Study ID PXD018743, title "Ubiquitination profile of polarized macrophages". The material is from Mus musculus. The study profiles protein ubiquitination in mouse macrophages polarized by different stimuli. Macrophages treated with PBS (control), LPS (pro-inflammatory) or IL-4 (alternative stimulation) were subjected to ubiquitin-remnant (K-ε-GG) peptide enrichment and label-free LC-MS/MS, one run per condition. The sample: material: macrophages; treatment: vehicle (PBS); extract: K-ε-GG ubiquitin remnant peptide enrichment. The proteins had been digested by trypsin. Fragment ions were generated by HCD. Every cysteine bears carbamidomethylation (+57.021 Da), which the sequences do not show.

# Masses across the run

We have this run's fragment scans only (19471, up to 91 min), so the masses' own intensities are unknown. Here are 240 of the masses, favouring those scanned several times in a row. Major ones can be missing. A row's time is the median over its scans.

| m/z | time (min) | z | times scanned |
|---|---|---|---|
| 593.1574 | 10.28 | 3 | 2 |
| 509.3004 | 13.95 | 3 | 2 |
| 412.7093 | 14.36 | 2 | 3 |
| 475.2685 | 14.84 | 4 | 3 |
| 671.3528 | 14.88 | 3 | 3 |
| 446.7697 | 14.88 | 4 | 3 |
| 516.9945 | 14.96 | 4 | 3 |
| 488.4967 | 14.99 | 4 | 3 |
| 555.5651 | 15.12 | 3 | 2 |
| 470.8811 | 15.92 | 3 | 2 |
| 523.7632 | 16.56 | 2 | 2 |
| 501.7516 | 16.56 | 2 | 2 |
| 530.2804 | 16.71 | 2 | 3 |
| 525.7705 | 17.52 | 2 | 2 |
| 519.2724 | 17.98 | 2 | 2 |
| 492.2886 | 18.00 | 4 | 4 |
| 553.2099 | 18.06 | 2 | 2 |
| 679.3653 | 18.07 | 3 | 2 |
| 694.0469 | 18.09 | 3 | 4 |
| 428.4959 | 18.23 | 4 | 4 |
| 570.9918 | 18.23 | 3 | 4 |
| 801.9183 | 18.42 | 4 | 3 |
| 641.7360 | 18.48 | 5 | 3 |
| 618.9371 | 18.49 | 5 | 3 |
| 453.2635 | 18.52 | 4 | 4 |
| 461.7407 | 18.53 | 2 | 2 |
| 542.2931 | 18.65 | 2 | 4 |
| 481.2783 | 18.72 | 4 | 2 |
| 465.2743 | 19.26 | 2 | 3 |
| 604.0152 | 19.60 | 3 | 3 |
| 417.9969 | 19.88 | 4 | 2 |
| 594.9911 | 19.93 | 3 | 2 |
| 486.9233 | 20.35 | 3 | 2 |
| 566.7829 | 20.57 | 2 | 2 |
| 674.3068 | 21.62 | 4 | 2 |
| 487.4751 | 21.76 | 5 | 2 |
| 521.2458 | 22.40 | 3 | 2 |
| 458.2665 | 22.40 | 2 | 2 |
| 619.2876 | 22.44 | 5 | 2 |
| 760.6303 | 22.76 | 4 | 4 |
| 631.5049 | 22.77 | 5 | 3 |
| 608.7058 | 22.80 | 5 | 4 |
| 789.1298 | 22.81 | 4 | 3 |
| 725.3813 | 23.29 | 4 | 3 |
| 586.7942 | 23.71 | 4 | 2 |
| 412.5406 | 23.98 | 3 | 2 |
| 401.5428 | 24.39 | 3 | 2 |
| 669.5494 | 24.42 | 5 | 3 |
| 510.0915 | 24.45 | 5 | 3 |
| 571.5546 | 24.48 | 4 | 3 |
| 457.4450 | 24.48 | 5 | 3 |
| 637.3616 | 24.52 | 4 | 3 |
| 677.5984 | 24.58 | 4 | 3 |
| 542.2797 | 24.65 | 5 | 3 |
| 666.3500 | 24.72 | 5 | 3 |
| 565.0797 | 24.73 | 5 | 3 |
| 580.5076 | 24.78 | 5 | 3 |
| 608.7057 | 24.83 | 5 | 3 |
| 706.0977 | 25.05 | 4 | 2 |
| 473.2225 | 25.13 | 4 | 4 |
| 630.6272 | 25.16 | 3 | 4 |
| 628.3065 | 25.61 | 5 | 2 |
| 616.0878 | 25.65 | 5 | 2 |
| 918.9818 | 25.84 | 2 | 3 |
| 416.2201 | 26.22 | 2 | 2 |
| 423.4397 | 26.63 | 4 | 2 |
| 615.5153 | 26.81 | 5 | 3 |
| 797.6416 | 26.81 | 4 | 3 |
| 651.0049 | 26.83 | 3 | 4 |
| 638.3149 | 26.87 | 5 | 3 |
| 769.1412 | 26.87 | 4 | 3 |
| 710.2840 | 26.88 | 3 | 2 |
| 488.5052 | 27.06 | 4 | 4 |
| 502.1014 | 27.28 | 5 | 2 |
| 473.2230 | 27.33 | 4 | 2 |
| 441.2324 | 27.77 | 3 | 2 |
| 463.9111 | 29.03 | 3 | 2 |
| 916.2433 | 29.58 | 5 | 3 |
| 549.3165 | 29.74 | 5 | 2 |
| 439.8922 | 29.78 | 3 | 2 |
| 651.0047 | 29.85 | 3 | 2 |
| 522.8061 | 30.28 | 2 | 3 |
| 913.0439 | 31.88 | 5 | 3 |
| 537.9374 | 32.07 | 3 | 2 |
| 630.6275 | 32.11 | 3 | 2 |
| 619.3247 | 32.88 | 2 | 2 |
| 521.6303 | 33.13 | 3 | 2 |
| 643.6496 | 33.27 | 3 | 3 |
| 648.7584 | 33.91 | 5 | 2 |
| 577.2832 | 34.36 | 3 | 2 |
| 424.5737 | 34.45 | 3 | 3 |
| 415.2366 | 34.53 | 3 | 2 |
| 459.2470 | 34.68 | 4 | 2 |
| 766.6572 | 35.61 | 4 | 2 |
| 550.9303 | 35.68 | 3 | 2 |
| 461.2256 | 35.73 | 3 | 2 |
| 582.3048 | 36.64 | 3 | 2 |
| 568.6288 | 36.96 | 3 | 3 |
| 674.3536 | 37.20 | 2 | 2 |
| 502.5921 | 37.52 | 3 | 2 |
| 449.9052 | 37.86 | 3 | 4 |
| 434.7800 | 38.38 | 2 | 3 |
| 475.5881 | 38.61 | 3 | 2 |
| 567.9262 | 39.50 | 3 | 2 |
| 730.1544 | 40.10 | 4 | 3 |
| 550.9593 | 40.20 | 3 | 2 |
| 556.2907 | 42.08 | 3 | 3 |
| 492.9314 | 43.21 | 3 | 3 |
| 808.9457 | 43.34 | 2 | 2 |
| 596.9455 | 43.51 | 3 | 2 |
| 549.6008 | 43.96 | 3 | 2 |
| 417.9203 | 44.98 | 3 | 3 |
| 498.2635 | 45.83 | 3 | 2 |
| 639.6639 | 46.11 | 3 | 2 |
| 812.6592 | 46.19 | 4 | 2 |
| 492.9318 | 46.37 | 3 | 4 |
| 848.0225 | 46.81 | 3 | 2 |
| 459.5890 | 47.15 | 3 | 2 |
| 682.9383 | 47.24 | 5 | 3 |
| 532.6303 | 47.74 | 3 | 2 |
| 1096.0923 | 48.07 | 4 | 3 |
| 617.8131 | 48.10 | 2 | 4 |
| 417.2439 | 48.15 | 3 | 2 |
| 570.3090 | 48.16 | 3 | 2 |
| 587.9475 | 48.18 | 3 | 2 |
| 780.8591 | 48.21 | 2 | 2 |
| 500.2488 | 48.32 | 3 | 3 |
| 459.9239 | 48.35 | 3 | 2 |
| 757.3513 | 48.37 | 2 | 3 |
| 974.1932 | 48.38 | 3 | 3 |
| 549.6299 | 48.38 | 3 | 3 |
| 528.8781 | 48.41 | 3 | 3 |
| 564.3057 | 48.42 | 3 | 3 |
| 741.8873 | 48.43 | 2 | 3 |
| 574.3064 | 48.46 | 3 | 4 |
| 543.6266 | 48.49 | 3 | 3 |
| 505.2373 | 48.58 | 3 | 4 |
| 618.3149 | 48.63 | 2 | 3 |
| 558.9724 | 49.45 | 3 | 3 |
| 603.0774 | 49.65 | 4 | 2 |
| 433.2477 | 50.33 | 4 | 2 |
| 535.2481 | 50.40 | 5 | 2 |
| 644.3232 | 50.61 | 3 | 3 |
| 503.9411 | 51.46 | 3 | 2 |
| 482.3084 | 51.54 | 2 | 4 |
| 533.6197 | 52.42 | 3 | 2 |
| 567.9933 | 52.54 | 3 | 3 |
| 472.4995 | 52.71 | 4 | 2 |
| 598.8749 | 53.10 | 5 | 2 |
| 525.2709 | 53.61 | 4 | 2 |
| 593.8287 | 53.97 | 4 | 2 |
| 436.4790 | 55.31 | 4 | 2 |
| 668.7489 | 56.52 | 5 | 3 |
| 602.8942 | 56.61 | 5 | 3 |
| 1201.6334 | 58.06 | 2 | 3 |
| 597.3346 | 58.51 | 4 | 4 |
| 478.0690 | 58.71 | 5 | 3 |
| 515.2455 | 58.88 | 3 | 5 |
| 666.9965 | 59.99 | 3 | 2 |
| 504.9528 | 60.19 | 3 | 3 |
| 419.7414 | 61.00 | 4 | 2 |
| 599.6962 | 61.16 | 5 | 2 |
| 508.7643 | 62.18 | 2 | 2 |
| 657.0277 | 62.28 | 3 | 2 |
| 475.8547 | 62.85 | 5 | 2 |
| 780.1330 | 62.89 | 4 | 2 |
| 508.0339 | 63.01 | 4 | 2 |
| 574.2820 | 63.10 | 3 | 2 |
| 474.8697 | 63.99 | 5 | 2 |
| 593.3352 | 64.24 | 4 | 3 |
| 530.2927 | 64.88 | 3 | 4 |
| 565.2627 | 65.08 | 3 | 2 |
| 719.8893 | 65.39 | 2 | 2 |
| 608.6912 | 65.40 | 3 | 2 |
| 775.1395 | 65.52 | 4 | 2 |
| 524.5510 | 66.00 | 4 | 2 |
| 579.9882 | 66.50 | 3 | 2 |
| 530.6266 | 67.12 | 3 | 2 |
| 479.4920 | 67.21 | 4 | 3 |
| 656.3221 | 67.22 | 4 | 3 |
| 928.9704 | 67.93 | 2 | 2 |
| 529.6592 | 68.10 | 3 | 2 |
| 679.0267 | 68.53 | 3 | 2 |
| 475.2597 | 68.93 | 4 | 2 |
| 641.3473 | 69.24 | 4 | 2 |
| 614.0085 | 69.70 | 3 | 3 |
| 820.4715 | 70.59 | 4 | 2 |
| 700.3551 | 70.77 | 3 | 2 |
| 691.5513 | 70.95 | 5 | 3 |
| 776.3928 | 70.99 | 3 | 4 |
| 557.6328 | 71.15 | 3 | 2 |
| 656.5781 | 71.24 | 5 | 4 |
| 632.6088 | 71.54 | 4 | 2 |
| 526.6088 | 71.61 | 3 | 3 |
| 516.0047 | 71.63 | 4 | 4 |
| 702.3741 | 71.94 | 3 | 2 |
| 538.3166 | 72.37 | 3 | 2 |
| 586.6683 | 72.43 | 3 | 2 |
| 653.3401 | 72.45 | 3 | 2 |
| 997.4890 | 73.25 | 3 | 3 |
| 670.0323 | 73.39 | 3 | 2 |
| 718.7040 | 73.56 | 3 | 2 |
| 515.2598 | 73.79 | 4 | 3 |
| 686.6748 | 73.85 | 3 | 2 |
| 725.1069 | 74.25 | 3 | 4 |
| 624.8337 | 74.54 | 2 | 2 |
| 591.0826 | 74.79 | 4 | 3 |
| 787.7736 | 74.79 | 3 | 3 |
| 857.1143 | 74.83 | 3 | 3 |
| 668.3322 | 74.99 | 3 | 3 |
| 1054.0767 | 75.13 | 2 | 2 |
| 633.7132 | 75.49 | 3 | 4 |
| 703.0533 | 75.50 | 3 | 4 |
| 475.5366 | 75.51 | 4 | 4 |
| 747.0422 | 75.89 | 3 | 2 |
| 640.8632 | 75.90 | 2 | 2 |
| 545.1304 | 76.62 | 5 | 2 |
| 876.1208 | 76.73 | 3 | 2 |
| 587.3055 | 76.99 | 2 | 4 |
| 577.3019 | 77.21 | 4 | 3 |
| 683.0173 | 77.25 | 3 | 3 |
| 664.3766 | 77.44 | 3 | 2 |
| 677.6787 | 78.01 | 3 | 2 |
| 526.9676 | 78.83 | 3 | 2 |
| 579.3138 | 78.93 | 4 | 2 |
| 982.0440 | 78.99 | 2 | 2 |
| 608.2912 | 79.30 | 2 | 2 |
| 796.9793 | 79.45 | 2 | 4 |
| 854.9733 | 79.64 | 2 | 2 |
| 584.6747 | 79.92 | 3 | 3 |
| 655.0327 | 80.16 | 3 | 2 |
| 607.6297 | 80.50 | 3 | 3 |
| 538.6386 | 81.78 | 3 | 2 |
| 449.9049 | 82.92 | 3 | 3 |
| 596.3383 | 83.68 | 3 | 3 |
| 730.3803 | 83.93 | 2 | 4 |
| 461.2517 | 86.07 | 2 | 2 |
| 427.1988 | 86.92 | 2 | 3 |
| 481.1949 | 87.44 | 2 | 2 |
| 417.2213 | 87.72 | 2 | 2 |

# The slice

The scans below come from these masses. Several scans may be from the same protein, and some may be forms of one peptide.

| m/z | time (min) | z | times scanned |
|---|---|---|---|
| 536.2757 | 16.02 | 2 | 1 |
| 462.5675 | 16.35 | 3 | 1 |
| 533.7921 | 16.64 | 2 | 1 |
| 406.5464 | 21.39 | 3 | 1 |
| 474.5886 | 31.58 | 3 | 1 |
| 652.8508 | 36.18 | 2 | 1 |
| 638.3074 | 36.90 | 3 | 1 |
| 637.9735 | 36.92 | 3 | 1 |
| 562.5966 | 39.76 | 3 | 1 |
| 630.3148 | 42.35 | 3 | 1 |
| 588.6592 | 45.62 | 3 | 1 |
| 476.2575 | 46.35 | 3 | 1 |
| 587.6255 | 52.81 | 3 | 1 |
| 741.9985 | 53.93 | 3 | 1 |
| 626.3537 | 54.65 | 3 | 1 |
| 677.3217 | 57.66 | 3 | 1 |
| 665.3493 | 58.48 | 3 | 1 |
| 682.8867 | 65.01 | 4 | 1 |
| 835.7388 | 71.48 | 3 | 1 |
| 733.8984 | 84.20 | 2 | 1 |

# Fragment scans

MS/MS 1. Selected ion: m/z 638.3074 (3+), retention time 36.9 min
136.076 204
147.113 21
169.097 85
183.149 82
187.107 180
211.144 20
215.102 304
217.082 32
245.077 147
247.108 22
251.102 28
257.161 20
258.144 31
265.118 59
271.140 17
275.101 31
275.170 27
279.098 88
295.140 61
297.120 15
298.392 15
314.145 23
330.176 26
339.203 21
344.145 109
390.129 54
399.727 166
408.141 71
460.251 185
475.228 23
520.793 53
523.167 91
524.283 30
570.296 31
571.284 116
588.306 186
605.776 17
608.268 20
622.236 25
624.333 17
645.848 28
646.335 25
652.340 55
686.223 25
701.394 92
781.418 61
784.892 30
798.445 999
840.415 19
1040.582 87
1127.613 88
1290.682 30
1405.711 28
Match: VDEYDYSK[+114.0429]PIQGQQK picked at isotope +1
Probability: 0.99
Matched peaks: 147.113 y1+ +K | 275.170 y2+ +Q | 460.251 y4+ +GQ | 588.306 y5+ +Q | 701.394 y6+ +I | 798.445 y7+ +P | 399.727 y7++ | 1040.582 y8+ +K[+114.0429] | 520.793 y8++ | 1127.613 y9+ +S | 1290.682 y10+ +Y | 645.848 y10++ | 1405.711 y11+ +D | 784.892 y12++ +Y | 215.102 b2+ +VD | 344.145 b3+ +E | 622.236 b5+ +YD | 257.161 y2-H2O+ | 258.144 y2-NH3+ | 571.284 y5-NH3+ | 781.418 y7-NH3+ | 187.107 a2+ | 183.149 internal-PI-CO | 211.144 internal-PI | 217.082 internal-DE-CO | 245.077 internal-DE | 251.102 internal-YS | 279.098 internal-YD | 314.145 internal-QGQ | 330.176 internal-SK[+114.0429] | 339.203 internal-PIQ | 390.129 internal-DEY-H2O | 408.141 internal-DEY | 523.167 internal-DEYD | 524.283 internal-PIQGQ | 608.268 internal-DYSK[+114.0429] | 652.340 internal-PIQGQQ | 136.076 Y immonium

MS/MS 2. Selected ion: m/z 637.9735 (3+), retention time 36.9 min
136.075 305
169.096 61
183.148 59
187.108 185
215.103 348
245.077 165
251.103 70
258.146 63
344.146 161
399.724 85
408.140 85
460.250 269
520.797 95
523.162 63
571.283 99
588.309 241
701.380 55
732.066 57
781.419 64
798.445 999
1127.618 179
Match: VDEYDYSK[+114.0429]PIQGQQK
Probability: 0.99
Matched peaks: 460.250 y4+ | 588.309 y5+ +Q | 798.445 y7+ +PI | 399.724 y7++ | 520.797 y8++ +K[+114.0429] | 1127.618 y9+ +S | 215.103 b2+ +VD | 344.146 b3+ +E | 258.146 y2-NH3+ | 571.283 y5-NH3+ | 781.419 y7-NH3+ | 187.108 a2+ | 245.077 internal-DE | 251.103 internal-YS | 408.140 internal-DEY | 136.075 Y immonium

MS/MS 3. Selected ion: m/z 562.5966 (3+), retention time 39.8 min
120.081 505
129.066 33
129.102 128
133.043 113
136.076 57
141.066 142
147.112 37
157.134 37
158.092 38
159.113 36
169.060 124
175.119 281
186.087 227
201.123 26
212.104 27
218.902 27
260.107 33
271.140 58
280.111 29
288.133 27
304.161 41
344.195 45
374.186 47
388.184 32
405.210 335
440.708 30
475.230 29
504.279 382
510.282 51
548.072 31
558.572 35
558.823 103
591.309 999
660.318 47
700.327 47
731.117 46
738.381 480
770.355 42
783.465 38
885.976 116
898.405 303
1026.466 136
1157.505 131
Match: ANTK[+114.0429]MQCFSVTER
Probability: 0.99
Matched peaks: 175.119 y1+ +R | 304.161 y2+ +E | 405.210 y3+ +T | 504.279 y4+ +V | 591.309 y5+ +S | 738.381 y6+ +F | 898.405 y7+ +C | 1026.466 y8+ +Q | 1157.505 y9+ +M | 700.327 y10++ +K[+114.0429] | 186.087 b2+ +AN | 660.318 b5+ +TK[+114.0429]M | 388.184 y3-NH3+ | 169.060 b2-NH3+ | 770.355 b6-H2O+ | 158.092 a2+ | 201.123 internal-VT | 260.107 internal-MQ | 344.195 internal-TK[+114.0429] | 374.186 internal-K[+114.0429]M | 475.230 internal-TK[+114.0429]M | 120.081 F immonium | 133.043 C(cam) immonium

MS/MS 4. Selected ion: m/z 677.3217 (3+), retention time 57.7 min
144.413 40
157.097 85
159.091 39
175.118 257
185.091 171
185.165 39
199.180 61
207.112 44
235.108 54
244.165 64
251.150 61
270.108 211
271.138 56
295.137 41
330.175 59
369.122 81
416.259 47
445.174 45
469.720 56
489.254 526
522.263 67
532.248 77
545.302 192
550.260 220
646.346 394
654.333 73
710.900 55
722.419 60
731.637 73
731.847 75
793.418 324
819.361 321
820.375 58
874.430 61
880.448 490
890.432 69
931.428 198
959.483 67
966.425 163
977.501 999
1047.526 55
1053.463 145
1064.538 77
Match: SK[+114.0429]GYPGDFSPSFTELQR
Probability: 0.90
Matched peaks: 175.118 y1+ +R | 416.259 y3+ +LQ | 545.302 y4+ +E | 646.346 y5+ +T | 793.418 y6+ +F | 880.448 y7+ +S | 977.501 y8+ +P | 489.254 y8++ | 1064.538 y9+ +S | 330.175 b2+ +SK[+114.0429] | 550.260 b4+ +GY | 819.361 b7+ +PGD | 966.425 b8+ +F | 1053.463 b9+ +S | 959.483 y8-H2O+ | 731.847 y13-H2O++ | 532.248 b4-H2O+ | 522.263 a4+ | 157.097 internal-SP-CO | 185.091 internal-SP | 207.112 internal-FS-CO | 235.108 internal-FS | 270.108 internal-PGD

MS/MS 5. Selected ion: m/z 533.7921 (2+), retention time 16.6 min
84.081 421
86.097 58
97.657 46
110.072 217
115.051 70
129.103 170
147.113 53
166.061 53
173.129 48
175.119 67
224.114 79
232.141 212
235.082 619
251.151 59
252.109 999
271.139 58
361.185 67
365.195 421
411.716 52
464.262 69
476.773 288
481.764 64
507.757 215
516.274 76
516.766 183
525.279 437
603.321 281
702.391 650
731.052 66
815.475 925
Match: NHLVK[+114.0429]EGR
Probability: 0.99
Matched peaks: 175.119 y1+ +R | 232.141 y2+ +G | 361.185 y3+ +E | 603.321 y4+ +K[+114.0429] | 702.391 y5+ +V | 815.475 y6+ +L | 476.773 y7++ +H | 252.109 b2+ +NH | 365.195 b3+ +L | 464.262 b4+ +V | 235.082 b2-NH3+ | 224.114 a2+ | 525.279 precursor-NH3++ | 251.151 internal-HL | 86.097 L/I immonium | 110.072 H immonium

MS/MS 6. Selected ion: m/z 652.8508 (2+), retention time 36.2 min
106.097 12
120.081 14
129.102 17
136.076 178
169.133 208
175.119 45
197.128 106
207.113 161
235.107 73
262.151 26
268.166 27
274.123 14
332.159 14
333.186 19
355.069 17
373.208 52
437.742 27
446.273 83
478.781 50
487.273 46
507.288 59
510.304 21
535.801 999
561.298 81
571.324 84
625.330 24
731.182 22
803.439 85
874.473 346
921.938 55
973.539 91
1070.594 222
Match: YAPVAK[+114.0429]DLASR
Probability: 0.99
Matched peaks: 175.119 y1+ +R | 262.151 y2+ +S | 333.186 y3+ +A | 446.273 y4+ +L | 561.298 y5+ +D | 803.439 y6+ +K[+114.0429] | 874.473 y7+ +A | 437.742 y7++ | 973.539 y8+ +V | 487.273 y8++ | 1070.594 y9+ +P | 535.801 y9++ | 571.324 y10++ +A | 235.107 b2+ +YA | 332.159 b3+ +P | 207.113 a2+ | 169.133 internal-PV-CO | 197.128 internal-PV | 268.166 internal-APV | 510.304 internal-PVAK[+114.0429] | 625.330 internal-PVAK[+114.0429]D | 136.076 Y immonium

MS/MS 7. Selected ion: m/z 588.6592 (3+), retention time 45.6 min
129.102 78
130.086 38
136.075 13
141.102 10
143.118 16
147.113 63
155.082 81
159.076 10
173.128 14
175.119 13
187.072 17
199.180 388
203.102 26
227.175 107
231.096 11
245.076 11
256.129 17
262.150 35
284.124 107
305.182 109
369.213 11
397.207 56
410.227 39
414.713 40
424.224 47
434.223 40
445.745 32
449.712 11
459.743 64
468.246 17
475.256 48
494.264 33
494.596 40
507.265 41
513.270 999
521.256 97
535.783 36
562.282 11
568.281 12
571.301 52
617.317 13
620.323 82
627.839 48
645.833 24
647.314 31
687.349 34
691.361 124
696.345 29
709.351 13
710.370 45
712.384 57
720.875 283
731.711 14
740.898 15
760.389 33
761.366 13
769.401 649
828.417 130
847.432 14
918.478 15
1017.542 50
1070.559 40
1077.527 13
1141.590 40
Match: LLPGELAK[+114.0429]HAVSEGTK
Probability: 0.99
Matched peaks: 147.113 y1+ +K | 305.182 y3+ +GT | 434.223 y4+ +E | 521.256 y5+ +S | 620.323 y6+ +V | 691.361 y7+ +A | 828.417 y8+ +H | 414.713 y8++ | 1070.559 y9+ +K[+114.0429] | 535.783 y9++ | 1141.590 y10+ +A | 571.301 y10++ | 627.839 y11++ +L | 720.875 y13++ +GE | 769.401 y14++ +P | 513.270 y14+++ | 227.175 b2+ +LL | 129.102 y1-H2O+ | 130.086 y1-NH3+ | 760.389 y14-H2O++ | 199.180 a2+ | 155.082 internal-PG | 159.076 internal-GT | 187.072 internal-GE | 284.124 internal-PGE | 397.207 internal-LPGE | 468.246 internal-PGELA

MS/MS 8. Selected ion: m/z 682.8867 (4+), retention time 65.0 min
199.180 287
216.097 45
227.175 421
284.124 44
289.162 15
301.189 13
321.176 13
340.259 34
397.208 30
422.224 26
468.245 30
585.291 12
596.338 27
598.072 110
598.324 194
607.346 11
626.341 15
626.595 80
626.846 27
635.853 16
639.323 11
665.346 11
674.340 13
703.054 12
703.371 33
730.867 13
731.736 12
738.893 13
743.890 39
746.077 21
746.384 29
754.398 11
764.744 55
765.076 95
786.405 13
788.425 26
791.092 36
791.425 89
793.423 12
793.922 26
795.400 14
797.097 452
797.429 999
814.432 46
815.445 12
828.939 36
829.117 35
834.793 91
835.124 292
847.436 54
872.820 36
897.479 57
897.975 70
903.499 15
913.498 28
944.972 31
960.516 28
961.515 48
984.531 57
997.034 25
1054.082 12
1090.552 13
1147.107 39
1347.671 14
Match: LLLPGELAKHAVSEGTKAVTKYTSSK
Probability: 0.99
Matched peaks: 321.176 y3+ +SSK | 422.224 y4+ +T | 585.291 y5+ +Y | 814.432 y7+ +TK | 913.498 y8+ +V | 984.531 y9+ +A | 607.346 y11++ +TK | 635.853 y12++ +G | 743.890 y14++ +SE | 793.423 y15++ +V | 828.939 y16++ +A | 897.479 y17++ +H | 961.515 y18++ +K | 997.034 y19++ +A | 764.744 y22+++ +GEL | 797.097 y23+++ +P | 598.072 y23++++ | 834.793 y24+++ +L | 626.341 y24++++ | 227.175 b2+ +LL | 340.259 b3+ +L | 626.846 y12-H2O++ | 199.180 a2+ | 284.124 internal-PGE | 301.189 internal-TKA | 397.208 internal-LPGE | 468.245 internal-PGELA | 596.338 internal-PGELAK | 598.324 y23++++ isotope | 765.076 y22+++ isotope | 797.429 y23+++ isotope | 897.975 y17++ isotope

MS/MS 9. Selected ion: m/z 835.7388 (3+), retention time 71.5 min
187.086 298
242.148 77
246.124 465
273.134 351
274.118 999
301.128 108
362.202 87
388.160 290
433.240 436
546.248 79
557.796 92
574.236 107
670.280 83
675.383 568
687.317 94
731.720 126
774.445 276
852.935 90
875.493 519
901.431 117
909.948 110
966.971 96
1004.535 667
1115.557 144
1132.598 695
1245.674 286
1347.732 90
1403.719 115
Match: SWNWLNGEDSAIQETVK[+114.0429]ANTK
Probability: 0.99
Matched peaks: 362.202 y3+ +NTK | 433.240 y4+ +A | 675.383 y5+ +K[+114.0429] | 774.445 y6+ +V | 875.493 y7+ +T | 1004.535 y8+ +E | 1132.598 y9+ +Q | 1245.674 y10+ +I | 852.935 y15++ | 909.948 y16++ +N | 274.118 b2+ +SW | 388.160 b3+ +N | 574.236 b4+ +W | 687.317 b5+ +L | 1115.557 y9-NH3+ | 557.796 y9-H2O++ | 901.431 y16-NH3++ | 246.124 a2+ | 546.248 a4+ | 242.148 internal-IQ | 273.134 internal-WN-CO | 301.128 internal-WN

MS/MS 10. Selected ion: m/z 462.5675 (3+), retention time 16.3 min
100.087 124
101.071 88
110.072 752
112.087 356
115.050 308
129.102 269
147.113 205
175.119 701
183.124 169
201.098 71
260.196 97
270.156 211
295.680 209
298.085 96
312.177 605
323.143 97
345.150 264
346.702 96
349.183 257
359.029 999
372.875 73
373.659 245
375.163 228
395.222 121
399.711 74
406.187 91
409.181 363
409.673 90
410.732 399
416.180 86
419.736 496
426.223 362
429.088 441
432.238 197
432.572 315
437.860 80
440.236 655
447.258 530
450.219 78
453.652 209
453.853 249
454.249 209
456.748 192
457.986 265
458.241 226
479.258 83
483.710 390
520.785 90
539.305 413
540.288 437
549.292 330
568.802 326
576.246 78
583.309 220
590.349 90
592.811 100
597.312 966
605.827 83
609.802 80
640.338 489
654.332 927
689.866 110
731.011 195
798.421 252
Match: GGSSGK[+114.0429]GTTLNHR
Probability: 0.99
Matched peaks: 175.119 y1+ +R | 312.177 y2+ +H | 426.223 y3+ +N | 539.305 y4+ +L | 270.156 y4++ | 798.421 y7+ +GTT | 399.711 y7++ | 520.785 y8++ +K[+114.0429] | 549.292 y9++ +G | 592.811 y10++ +S | 115.050 b2+ +GG | 540.288 y9-H2O++ | 110.072 H immonium | 112.087 R-NH3 immonium

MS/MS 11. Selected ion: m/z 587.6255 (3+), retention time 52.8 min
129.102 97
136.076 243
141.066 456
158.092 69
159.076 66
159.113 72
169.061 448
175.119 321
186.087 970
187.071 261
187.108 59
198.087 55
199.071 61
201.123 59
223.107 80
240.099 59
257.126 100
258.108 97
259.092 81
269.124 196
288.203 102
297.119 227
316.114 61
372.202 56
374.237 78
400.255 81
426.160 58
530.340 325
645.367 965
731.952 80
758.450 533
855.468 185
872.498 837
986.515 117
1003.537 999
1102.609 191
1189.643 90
Match: ANAGEESVMNLDK[+114.0429]LR
Probability: 0.99
Matched peaks: 175.119 y1+ +R | 288.203 y2+ +L | 530.340 y3+ +K[+114.0429] | 645.367 y4+ +D | 758.450 y5+ +L | 872.498 y6+ +N | 1003.537 y7+ +M | 1102.609 y8+ +V | 1189.643 y9+ +S | 186.087 b2+ +AN | 257.126 b3+ +A | 855.468 y6-NH3+ | 986.515 y7-NH3+ | 169.061 b2-NH3+ | 240.099 b3-NH3+ | 297.119 b4-NH3+ | 426.160 b5-NH3+ | 158.092 a2+ | 159.076 internal-GE-CO | 159.113 internal-SV-CO | 187.071 internal-GE | 187.108 internal-SV | 258.108 internal-AGE | 259.092 internal-EE | 316.114 internal-GEE

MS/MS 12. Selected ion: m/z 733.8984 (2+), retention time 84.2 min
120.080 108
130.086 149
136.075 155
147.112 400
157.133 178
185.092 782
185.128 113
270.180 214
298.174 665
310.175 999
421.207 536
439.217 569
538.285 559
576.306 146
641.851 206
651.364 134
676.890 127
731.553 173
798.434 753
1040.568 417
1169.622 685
Match: [+42.0106]-AALEK[+114.0429]FLVEYK
Probability: 0.99
Matched peaks: 147.112 y1+ +K | 310.175 y2+ +Y | 439.217 y3+ +E | 538.285 y4+ +V | 651.364 y5+ +L | 798.434 y6+ +F | 1040.568 y7+ +K[+114.0429] | 1169.622 y8+ +E | 641.851 y9++ +L | 185.092 b2+ +[+42.0106]-AA | 298.174 b3+ +L | 130.086 y1-NH3+ | 421.207 y3-H2O+ | 576.306 y8-H2O++ | 270.180 a3+ | 157.133 internal-AL-CO | 185.128 internal-AL | 120.080 F immonium | 136.075 Y immonium

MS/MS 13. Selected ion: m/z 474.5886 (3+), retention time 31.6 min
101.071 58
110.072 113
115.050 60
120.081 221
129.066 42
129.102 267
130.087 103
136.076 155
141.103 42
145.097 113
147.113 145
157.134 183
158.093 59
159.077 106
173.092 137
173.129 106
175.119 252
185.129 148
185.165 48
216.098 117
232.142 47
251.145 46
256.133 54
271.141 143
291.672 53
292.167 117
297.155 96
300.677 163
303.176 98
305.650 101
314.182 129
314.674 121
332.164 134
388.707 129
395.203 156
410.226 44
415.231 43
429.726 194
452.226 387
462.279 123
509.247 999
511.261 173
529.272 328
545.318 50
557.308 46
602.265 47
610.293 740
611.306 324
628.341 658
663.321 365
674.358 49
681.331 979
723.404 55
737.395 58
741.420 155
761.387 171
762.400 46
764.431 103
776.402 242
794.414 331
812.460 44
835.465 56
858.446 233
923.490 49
Match: AK[+114.0429]NTVIATGGYGR
Probability: 0.98
Matched peaks: 175.119 y1+ +R | 232.142 y2+ +G | 395.203 y3+ +Y | 452.226 y4+ +G | 509.247 y5+ +G | 610.293 y6+ +T | 305.650 y6++ | 681.331 y7+ +A | 794.414 y8+ +I | 314.182 b2+ +AK[+114.0429] | 529.272 b4+ +NT | 628.341 b5+ +V | 314.674 b5++ | 741.420 b6+ +I | 812.460 b7+ +A | 158.093 y1-NH3+ | 663.321 y7-H2O+ | 332.164 y7-H2O++ | 776.402 y8-H2O+ | 388.707 y8-H2O++ | 297.155 b2-NH3+ | 511.261 b4-H2O+ | 256.133 b4-H2O++ | 115.050 internal-GG | 145.097 internal-AT-CO | 157.134 internal-IA-CO | 159.077 internal-TG | 173.092 internal-AT | 185.129 internal-IA | 216.098 internal-NT | 136.076 Y immonium

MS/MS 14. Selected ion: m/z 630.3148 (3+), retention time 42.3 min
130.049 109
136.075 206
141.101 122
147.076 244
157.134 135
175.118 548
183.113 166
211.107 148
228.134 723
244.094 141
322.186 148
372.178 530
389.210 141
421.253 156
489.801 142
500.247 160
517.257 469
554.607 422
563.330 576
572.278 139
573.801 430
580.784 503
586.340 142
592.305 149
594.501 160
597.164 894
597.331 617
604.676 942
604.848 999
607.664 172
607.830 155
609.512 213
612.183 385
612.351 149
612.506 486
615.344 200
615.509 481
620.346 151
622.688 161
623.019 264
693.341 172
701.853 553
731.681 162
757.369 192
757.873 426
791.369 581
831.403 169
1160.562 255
Match: LNMQK[+114.0429]SMQNHAAVFR
Probability: 0.99
Matched peaks: 175.118 y1+ +R | 322.186 y2+ +F | 421.253 y3+ +V | 563.330 y5+ +AA | 1160.562 y10+ | 580.784 y10++ | 701.853 y11++ +K[+114.0429] | 831.403 y13++ +MQ | 554.607 y13+++ | 228.134 b2+ +LN | 693.341 y11-NH3++ | 757.369 y12-NH3++ | 211.107 b2-NH3+

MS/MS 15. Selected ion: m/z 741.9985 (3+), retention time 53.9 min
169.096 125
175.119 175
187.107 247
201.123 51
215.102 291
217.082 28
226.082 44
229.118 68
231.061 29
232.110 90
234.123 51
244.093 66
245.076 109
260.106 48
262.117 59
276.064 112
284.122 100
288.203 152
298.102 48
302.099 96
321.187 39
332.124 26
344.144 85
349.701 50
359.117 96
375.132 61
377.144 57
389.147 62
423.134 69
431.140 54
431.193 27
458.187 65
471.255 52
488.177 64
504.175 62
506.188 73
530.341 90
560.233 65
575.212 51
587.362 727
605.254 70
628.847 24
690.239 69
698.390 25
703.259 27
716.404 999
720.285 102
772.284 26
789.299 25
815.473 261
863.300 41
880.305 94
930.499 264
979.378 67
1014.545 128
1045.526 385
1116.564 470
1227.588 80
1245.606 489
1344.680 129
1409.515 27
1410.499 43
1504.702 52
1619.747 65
Match: VDENFDCVEADDVEGK[+114.0429]IR
Probability: 0.99
Matched peaks: 175.119 y1+ +R | 288.203 y2+ +I | 530.341 y3+ +K[+114.0429] | 587.362 y4+ +G | 716.404 y5+ +E | 815.473 y6+ +V | 930.499 y7+ +D | 1045.526 y8+ +D | 1116.564 y9+ +A | 1245.606 y10+ +E | 1344.680 y11+ +V | 1504.702 y12+ +C | 215.102 b2+ +VD | 344.144 b3+ +E | 458.187 b4+ +N | 605.254 b5+ +F | 720.285 b6+ +D | 880.305 b7+ +C | 979.378 b8+ +V | 1409.515 b12+ | 698.390 y5-H2O+ | 349.701 y5-H2O++ | 1227.588 y10-H2O+ | 703.259 b6-NH3+ | 187.107 a2+ | 201.123 internal-VE-CO | 217.082 internal-DE-CO | 226.082 internal-EN-H2O | 229.118 internal-VE | 231.061 internal-DD | 232.110 internal-CV-CO | 234.123 internal-NF-CO | 244.093 internal-EN | 245.076 internal-DE | 260.106 internal-CV | 262.117 internal-NF | 276.064 internal-DC | 302.099 internal-ADD | 359.117 internal-DEN | 375.132 internal-DCV | 377.144 internal-NFD | 389.147 internal-CVE | 423.134 internal-FDC | 431.140 internal-EADD | 504.175 internal-DCVE | 506.188 internal-DENF

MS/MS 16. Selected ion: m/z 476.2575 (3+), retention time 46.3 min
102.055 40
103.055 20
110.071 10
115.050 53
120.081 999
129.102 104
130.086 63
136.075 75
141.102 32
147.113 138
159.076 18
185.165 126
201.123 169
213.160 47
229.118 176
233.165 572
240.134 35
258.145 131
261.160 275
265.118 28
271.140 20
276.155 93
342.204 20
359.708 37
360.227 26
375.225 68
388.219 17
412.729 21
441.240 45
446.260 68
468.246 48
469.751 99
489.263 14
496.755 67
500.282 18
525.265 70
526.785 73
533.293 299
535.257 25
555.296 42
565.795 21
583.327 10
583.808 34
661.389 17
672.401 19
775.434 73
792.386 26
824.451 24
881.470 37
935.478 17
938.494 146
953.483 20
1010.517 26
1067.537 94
Match: FLVEYK[+114.0429]SAVEK
Probability: 0.99
Matched peaks: 147.113 y1+ +K | 276.155 y2+ +E | 375.225 y3+ +V | 446.260 y4+ +A | 533.293 y5+ +S | 775.434 y6+ +K[+114.0429] | 388.219 y6++ | 938.494 y7+ +Y | 469.751 y7++ | 1067.537 y8+ +E | 583.808 y9++ +V | 261.160 b2+ +FL | 360.227 b3+ +V | 129.102 y1-H2O+ | 130.086 y1-NH3+ | 258.145 y2-H2O+ | 525.265 y8-H2O++ | 233.165 a2+ | 159.076 internal-SA | 185.165 internal-LV-CO | 201.123 internal-VE-CO | 213.160 internal-LV | 229.118 internal-VE | 342.204 internal-LVE | 500.282 internal-K[+114.0429]SAV | 102.055 E immonium | 120.081 F immonium | 136.075 Y immonium

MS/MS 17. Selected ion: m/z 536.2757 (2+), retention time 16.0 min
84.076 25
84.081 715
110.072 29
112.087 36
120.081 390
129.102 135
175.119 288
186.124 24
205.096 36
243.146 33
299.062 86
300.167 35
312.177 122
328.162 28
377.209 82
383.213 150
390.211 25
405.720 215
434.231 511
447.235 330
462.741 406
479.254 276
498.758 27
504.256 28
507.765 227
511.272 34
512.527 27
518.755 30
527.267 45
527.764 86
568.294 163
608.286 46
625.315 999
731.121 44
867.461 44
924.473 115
Match: FGK[+114.0429]GGQAHR
Probability: 0.99
Matched peaks: 175.119 y1+ +R | 312.177 y2+ +H | 383.213 y3+ +A | 511.272 y4+ +Q | 568.294 y5+ +G | 625.315 y6+ +G | 867.461 y7+ +K[+114.0429] | 434.231 y7++ | 924.473 y8+ +G | 462.741 y8++ | 205.096 b2+ +FG | 447.235 b3+ +K[+114.0429] | 504.256 b4+ +G | 608.286 y6-NH3+ | 527.267 precursor-H2O++ | 527.764 precursor-NH3++ | 300.167 internal-GK[+114.0429] | 110.072 H immonium | 112.087 R-NH3 immonium | 120.081 F immonium

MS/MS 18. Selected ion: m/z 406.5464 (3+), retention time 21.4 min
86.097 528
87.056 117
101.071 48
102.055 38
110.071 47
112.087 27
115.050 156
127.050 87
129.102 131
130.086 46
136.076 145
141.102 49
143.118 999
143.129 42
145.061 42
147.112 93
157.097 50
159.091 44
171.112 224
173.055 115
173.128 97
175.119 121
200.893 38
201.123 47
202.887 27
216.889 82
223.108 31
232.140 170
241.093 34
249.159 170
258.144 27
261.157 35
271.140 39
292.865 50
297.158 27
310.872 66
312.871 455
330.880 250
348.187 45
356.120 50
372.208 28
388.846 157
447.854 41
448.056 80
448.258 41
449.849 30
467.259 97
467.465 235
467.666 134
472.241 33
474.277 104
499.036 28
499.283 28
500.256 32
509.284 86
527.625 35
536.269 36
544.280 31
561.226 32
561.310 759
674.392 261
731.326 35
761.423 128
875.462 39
Match: AVGDGGSISK[+114.0429]GR
Probability: 0.99
Matched peaks: 175.119 y1+ +R | 232.140 y2+ +G | 474.277 y3+ +K[+114.0429] | 561.310 y4+ +S | 674.392 y5+ +I | 761.423 y6+ +S | 875.462 y8+ +GG | 171.112 b2+ +AV | 544.280 y4-NH3+ | 372.208 y6-H2O++ | 143.118 a2+ | 87.056 internal-GG-CO | 115.050 internal-GG | 127.050 internal-GS-H2O | 129.102 internal-VG-CO | 145.061 internal-GS | 157.097 internal-VG | 173.055 internal-GD | 173.128 internal-SI-CO | 201.123 internal-SI | 258.144 internal-GSI | 86.097 L/I immonium | 112.087 R-NH3 immonium

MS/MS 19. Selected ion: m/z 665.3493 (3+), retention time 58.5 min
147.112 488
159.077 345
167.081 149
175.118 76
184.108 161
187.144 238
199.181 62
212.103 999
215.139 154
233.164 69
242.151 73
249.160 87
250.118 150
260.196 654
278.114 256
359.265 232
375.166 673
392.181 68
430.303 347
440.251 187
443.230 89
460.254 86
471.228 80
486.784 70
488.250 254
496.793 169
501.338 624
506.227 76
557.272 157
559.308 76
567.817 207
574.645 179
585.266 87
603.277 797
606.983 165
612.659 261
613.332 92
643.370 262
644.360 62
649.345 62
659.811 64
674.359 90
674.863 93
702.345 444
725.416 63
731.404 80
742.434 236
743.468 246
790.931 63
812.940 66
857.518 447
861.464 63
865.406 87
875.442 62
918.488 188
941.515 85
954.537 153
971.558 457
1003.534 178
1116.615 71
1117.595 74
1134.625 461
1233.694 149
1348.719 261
Match: SAPNYLDVYNNK[+114.0429]AAVLK
Probability: 0.99
Matched peaks: 147.112 y1+ +K | 260.196 y2+ +L | 359.265 y3+ +V | 430.303 y4+ +A | 501.338 y5+ +A | 857.518 y7+ +NK[+114.0429] | 971.558 y8+ +N | 1134.625 y9+ +Y | 567.817 y9++ | 1233.694 y10+ +V | 1348.719 y11+ +D | 674.863 y11++ | 731.404 y12++ +L | 812.940 y13++ +Y | 918.488 y15++ +PN | 612.659 y15+++ | 159.077 b2+ +SA | 954.537 y8-NH3+ | 1117.595 y9-NH3+ | 559.308 y9-NH3++ | 184.108 internal-PN-CO | 212.103 internal-PN | 242.151 internal-AAV | 250.118 internal-NY-CO | 278.114 internal-NY | 375.166 internal-PNY | 392.181 internal-YLD | 471.228 internal-NNK[+114.0429] | 488.250 internal-PNYL | 506.227 internal-NYLD | 603.277 internal-PNYLD | 702.345 internal-PNYLDV

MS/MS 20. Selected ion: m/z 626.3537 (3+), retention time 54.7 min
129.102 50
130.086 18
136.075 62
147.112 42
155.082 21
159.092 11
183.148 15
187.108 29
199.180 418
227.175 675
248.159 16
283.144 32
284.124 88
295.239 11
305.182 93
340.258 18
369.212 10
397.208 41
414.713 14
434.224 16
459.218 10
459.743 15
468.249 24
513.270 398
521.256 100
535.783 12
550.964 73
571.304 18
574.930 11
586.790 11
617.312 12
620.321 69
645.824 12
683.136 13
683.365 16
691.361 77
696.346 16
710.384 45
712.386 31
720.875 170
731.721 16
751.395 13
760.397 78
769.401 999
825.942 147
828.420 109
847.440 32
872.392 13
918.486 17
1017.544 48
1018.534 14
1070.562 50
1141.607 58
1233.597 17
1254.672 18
Relative to scan 7, the neutral mass is about 113.08 Da heavier. Recurring here: that scan's y8+, y8++, y9+, y9++, y10++, y13++, y14++ and y14+++. Shifted by that mass: scan 7's y10+ to 1254.672 (y11+ here).
Match: LLLPGELAK[+114.0429]HAVSEGTK
Probability: 0.99
Matched peaks: 147.112 y1+ +K | 248.159 y2+ +T | 305.182 y3+ +G | 434.224 y4+ +E | 521.256 y5+ +S | 620.321 y6+ +V | 691.361 y7+ +A | 828.420 y8+ +H | 414.713 y8++ | 1070.562 y9+ +K[+114.0429] | 535.783 y9++ | 571.304 y10++ +A | 1254.672 y11+ +L | 720.875 y13++ +GE | 769.401 y14++ +P | 513.270 y14+++ | 825.942 y15++ +L | 550.964 y15+++ | 227.175 b2+ +LL | 340.258 b3+ +L | 129.102 y1-H2O+ | 130.086 y1-NH3+ | 683.365 y12-H2O++ | 760.397 y14-H2O++ | 199.180 a2+ | 155.082 internal-PG | 187.108 internal-VS | 284.124 internal-PGE | 397.208 internal-LPGE | 710.384 internal-PGELAK[+114.0429]

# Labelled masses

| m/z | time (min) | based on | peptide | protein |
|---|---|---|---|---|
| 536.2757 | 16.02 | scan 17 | FGK[+114.0429]GGQAHR | Sdha |
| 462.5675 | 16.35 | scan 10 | GGSSGK[+114.0429]GTTLNHR | Oasl2 |
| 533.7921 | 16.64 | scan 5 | NHLVK[+114.0429]EGR | Ppp3cb (or a close relative) |
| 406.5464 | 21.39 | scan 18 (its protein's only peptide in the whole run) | AVGDGGSISK[+114.0429]GR | Tube1 (rests on one peptide) |
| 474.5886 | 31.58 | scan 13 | AK[+114.0429]NTVIATGGYGR | Sdha |
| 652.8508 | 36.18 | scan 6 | YAPVAK[+114.0429]DLASR | Sdha |
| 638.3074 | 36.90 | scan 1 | VDEYDYSK[+114.0429]PIQGQQK picked at isotope +1 | Sdha |
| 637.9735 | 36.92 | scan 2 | VDEYDYSK[+114.0429]PIQGQQK | Sdha |
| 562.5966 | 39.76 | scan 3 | ANTK[+114.0429]MQCFSVTER | Gas6 |
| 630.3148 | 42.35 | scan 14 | LNMQK[+114.0429]SMQNHAAVFR | Sdha |
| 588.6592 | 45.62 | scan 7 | LLPGELAK[+114.0429]HAVSEGTK | H2bc4 (or a close relative) |
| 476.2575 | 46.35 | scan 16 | FLVEYK[+114.0429]SAVEK | Hat1 |
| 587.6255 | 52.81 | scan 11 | ANAGEESVMNLDK[+114.0429]LR | Sdha |
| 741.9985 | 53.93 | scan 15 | VDENFDCVEADDVEGK[+114.0429]IR | Hat1 |
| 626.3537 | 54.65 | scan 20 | LLLPGELAK[+114.0429]HAVSEGTK | H2bc4 (or a close relative) |
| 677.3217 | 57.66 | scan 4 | SK[+114.0429]GYPGDFSPSFTELQR | Oasl2 |
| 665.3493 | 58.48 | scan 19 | SAPNYLDVYNNK[+114.0429]AAVLK | Ppp3cb (or a close relative) |
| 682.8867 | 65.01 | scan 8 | LLLPGELAKHAVSEGTKAVTKYTSSK | H2bc4 (or a close relative) |
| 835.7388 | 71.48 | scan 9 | SWNWLNGEDSAIQETVK[+114.0429]ANTK | Gas6 |
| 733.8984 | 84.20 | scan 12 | [+42.0106]-AALEK[+114.0429]FLVEYK | Hat1 |

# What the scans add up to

- Scans 1, 2, 6, 11, 13, 14 and 17: 6 peptides of Succinate dehydrogenase [ubiquinone] flavoprotein subunit, mitochondrial (Sdha, Q8K2B3). These scans cover residues 180-188, 249-261, 330-340, 486-500, 513-527 and 601-615 of its 664 residues.
- Scans 3 and 9: 2 peptides of Growth arrest-specific protein 6 (Gas6, Q61592). These scans cover residues 444-473 of its 674 residues.
- Scans 4 and 10: 2 peptides of 2'-5'-oligoadenylate synthase-like protein 2 (Oasl2, Q9Z2F2). These scans cover residues 67-79 and 182-198 of its 508 residues.
- Scans 5 and 19: 2 peptides of Serine/threonine-protein phosphatase 2B catalytic subunit beta isoform (Ppp3cb, P48453). These scans cover residues 57-64 and 316-332 of its 525 residues. Each could also come from a close relative.
- Scans 7, 8 and 20: 3 peptides of Histone H2B type 1-C/E/G (H2bc4, Q6ZWY9). These scans cover residues 101-126 of its 126 residues. Each could also come from a close relative.
- Scans 12, 15 and 16: 3 peptides of Histone acetyltransferase type B catalytic subunit (Hat1, Q8BY71). These scans cover residues 2-17 and 92-109 of its 416 residues.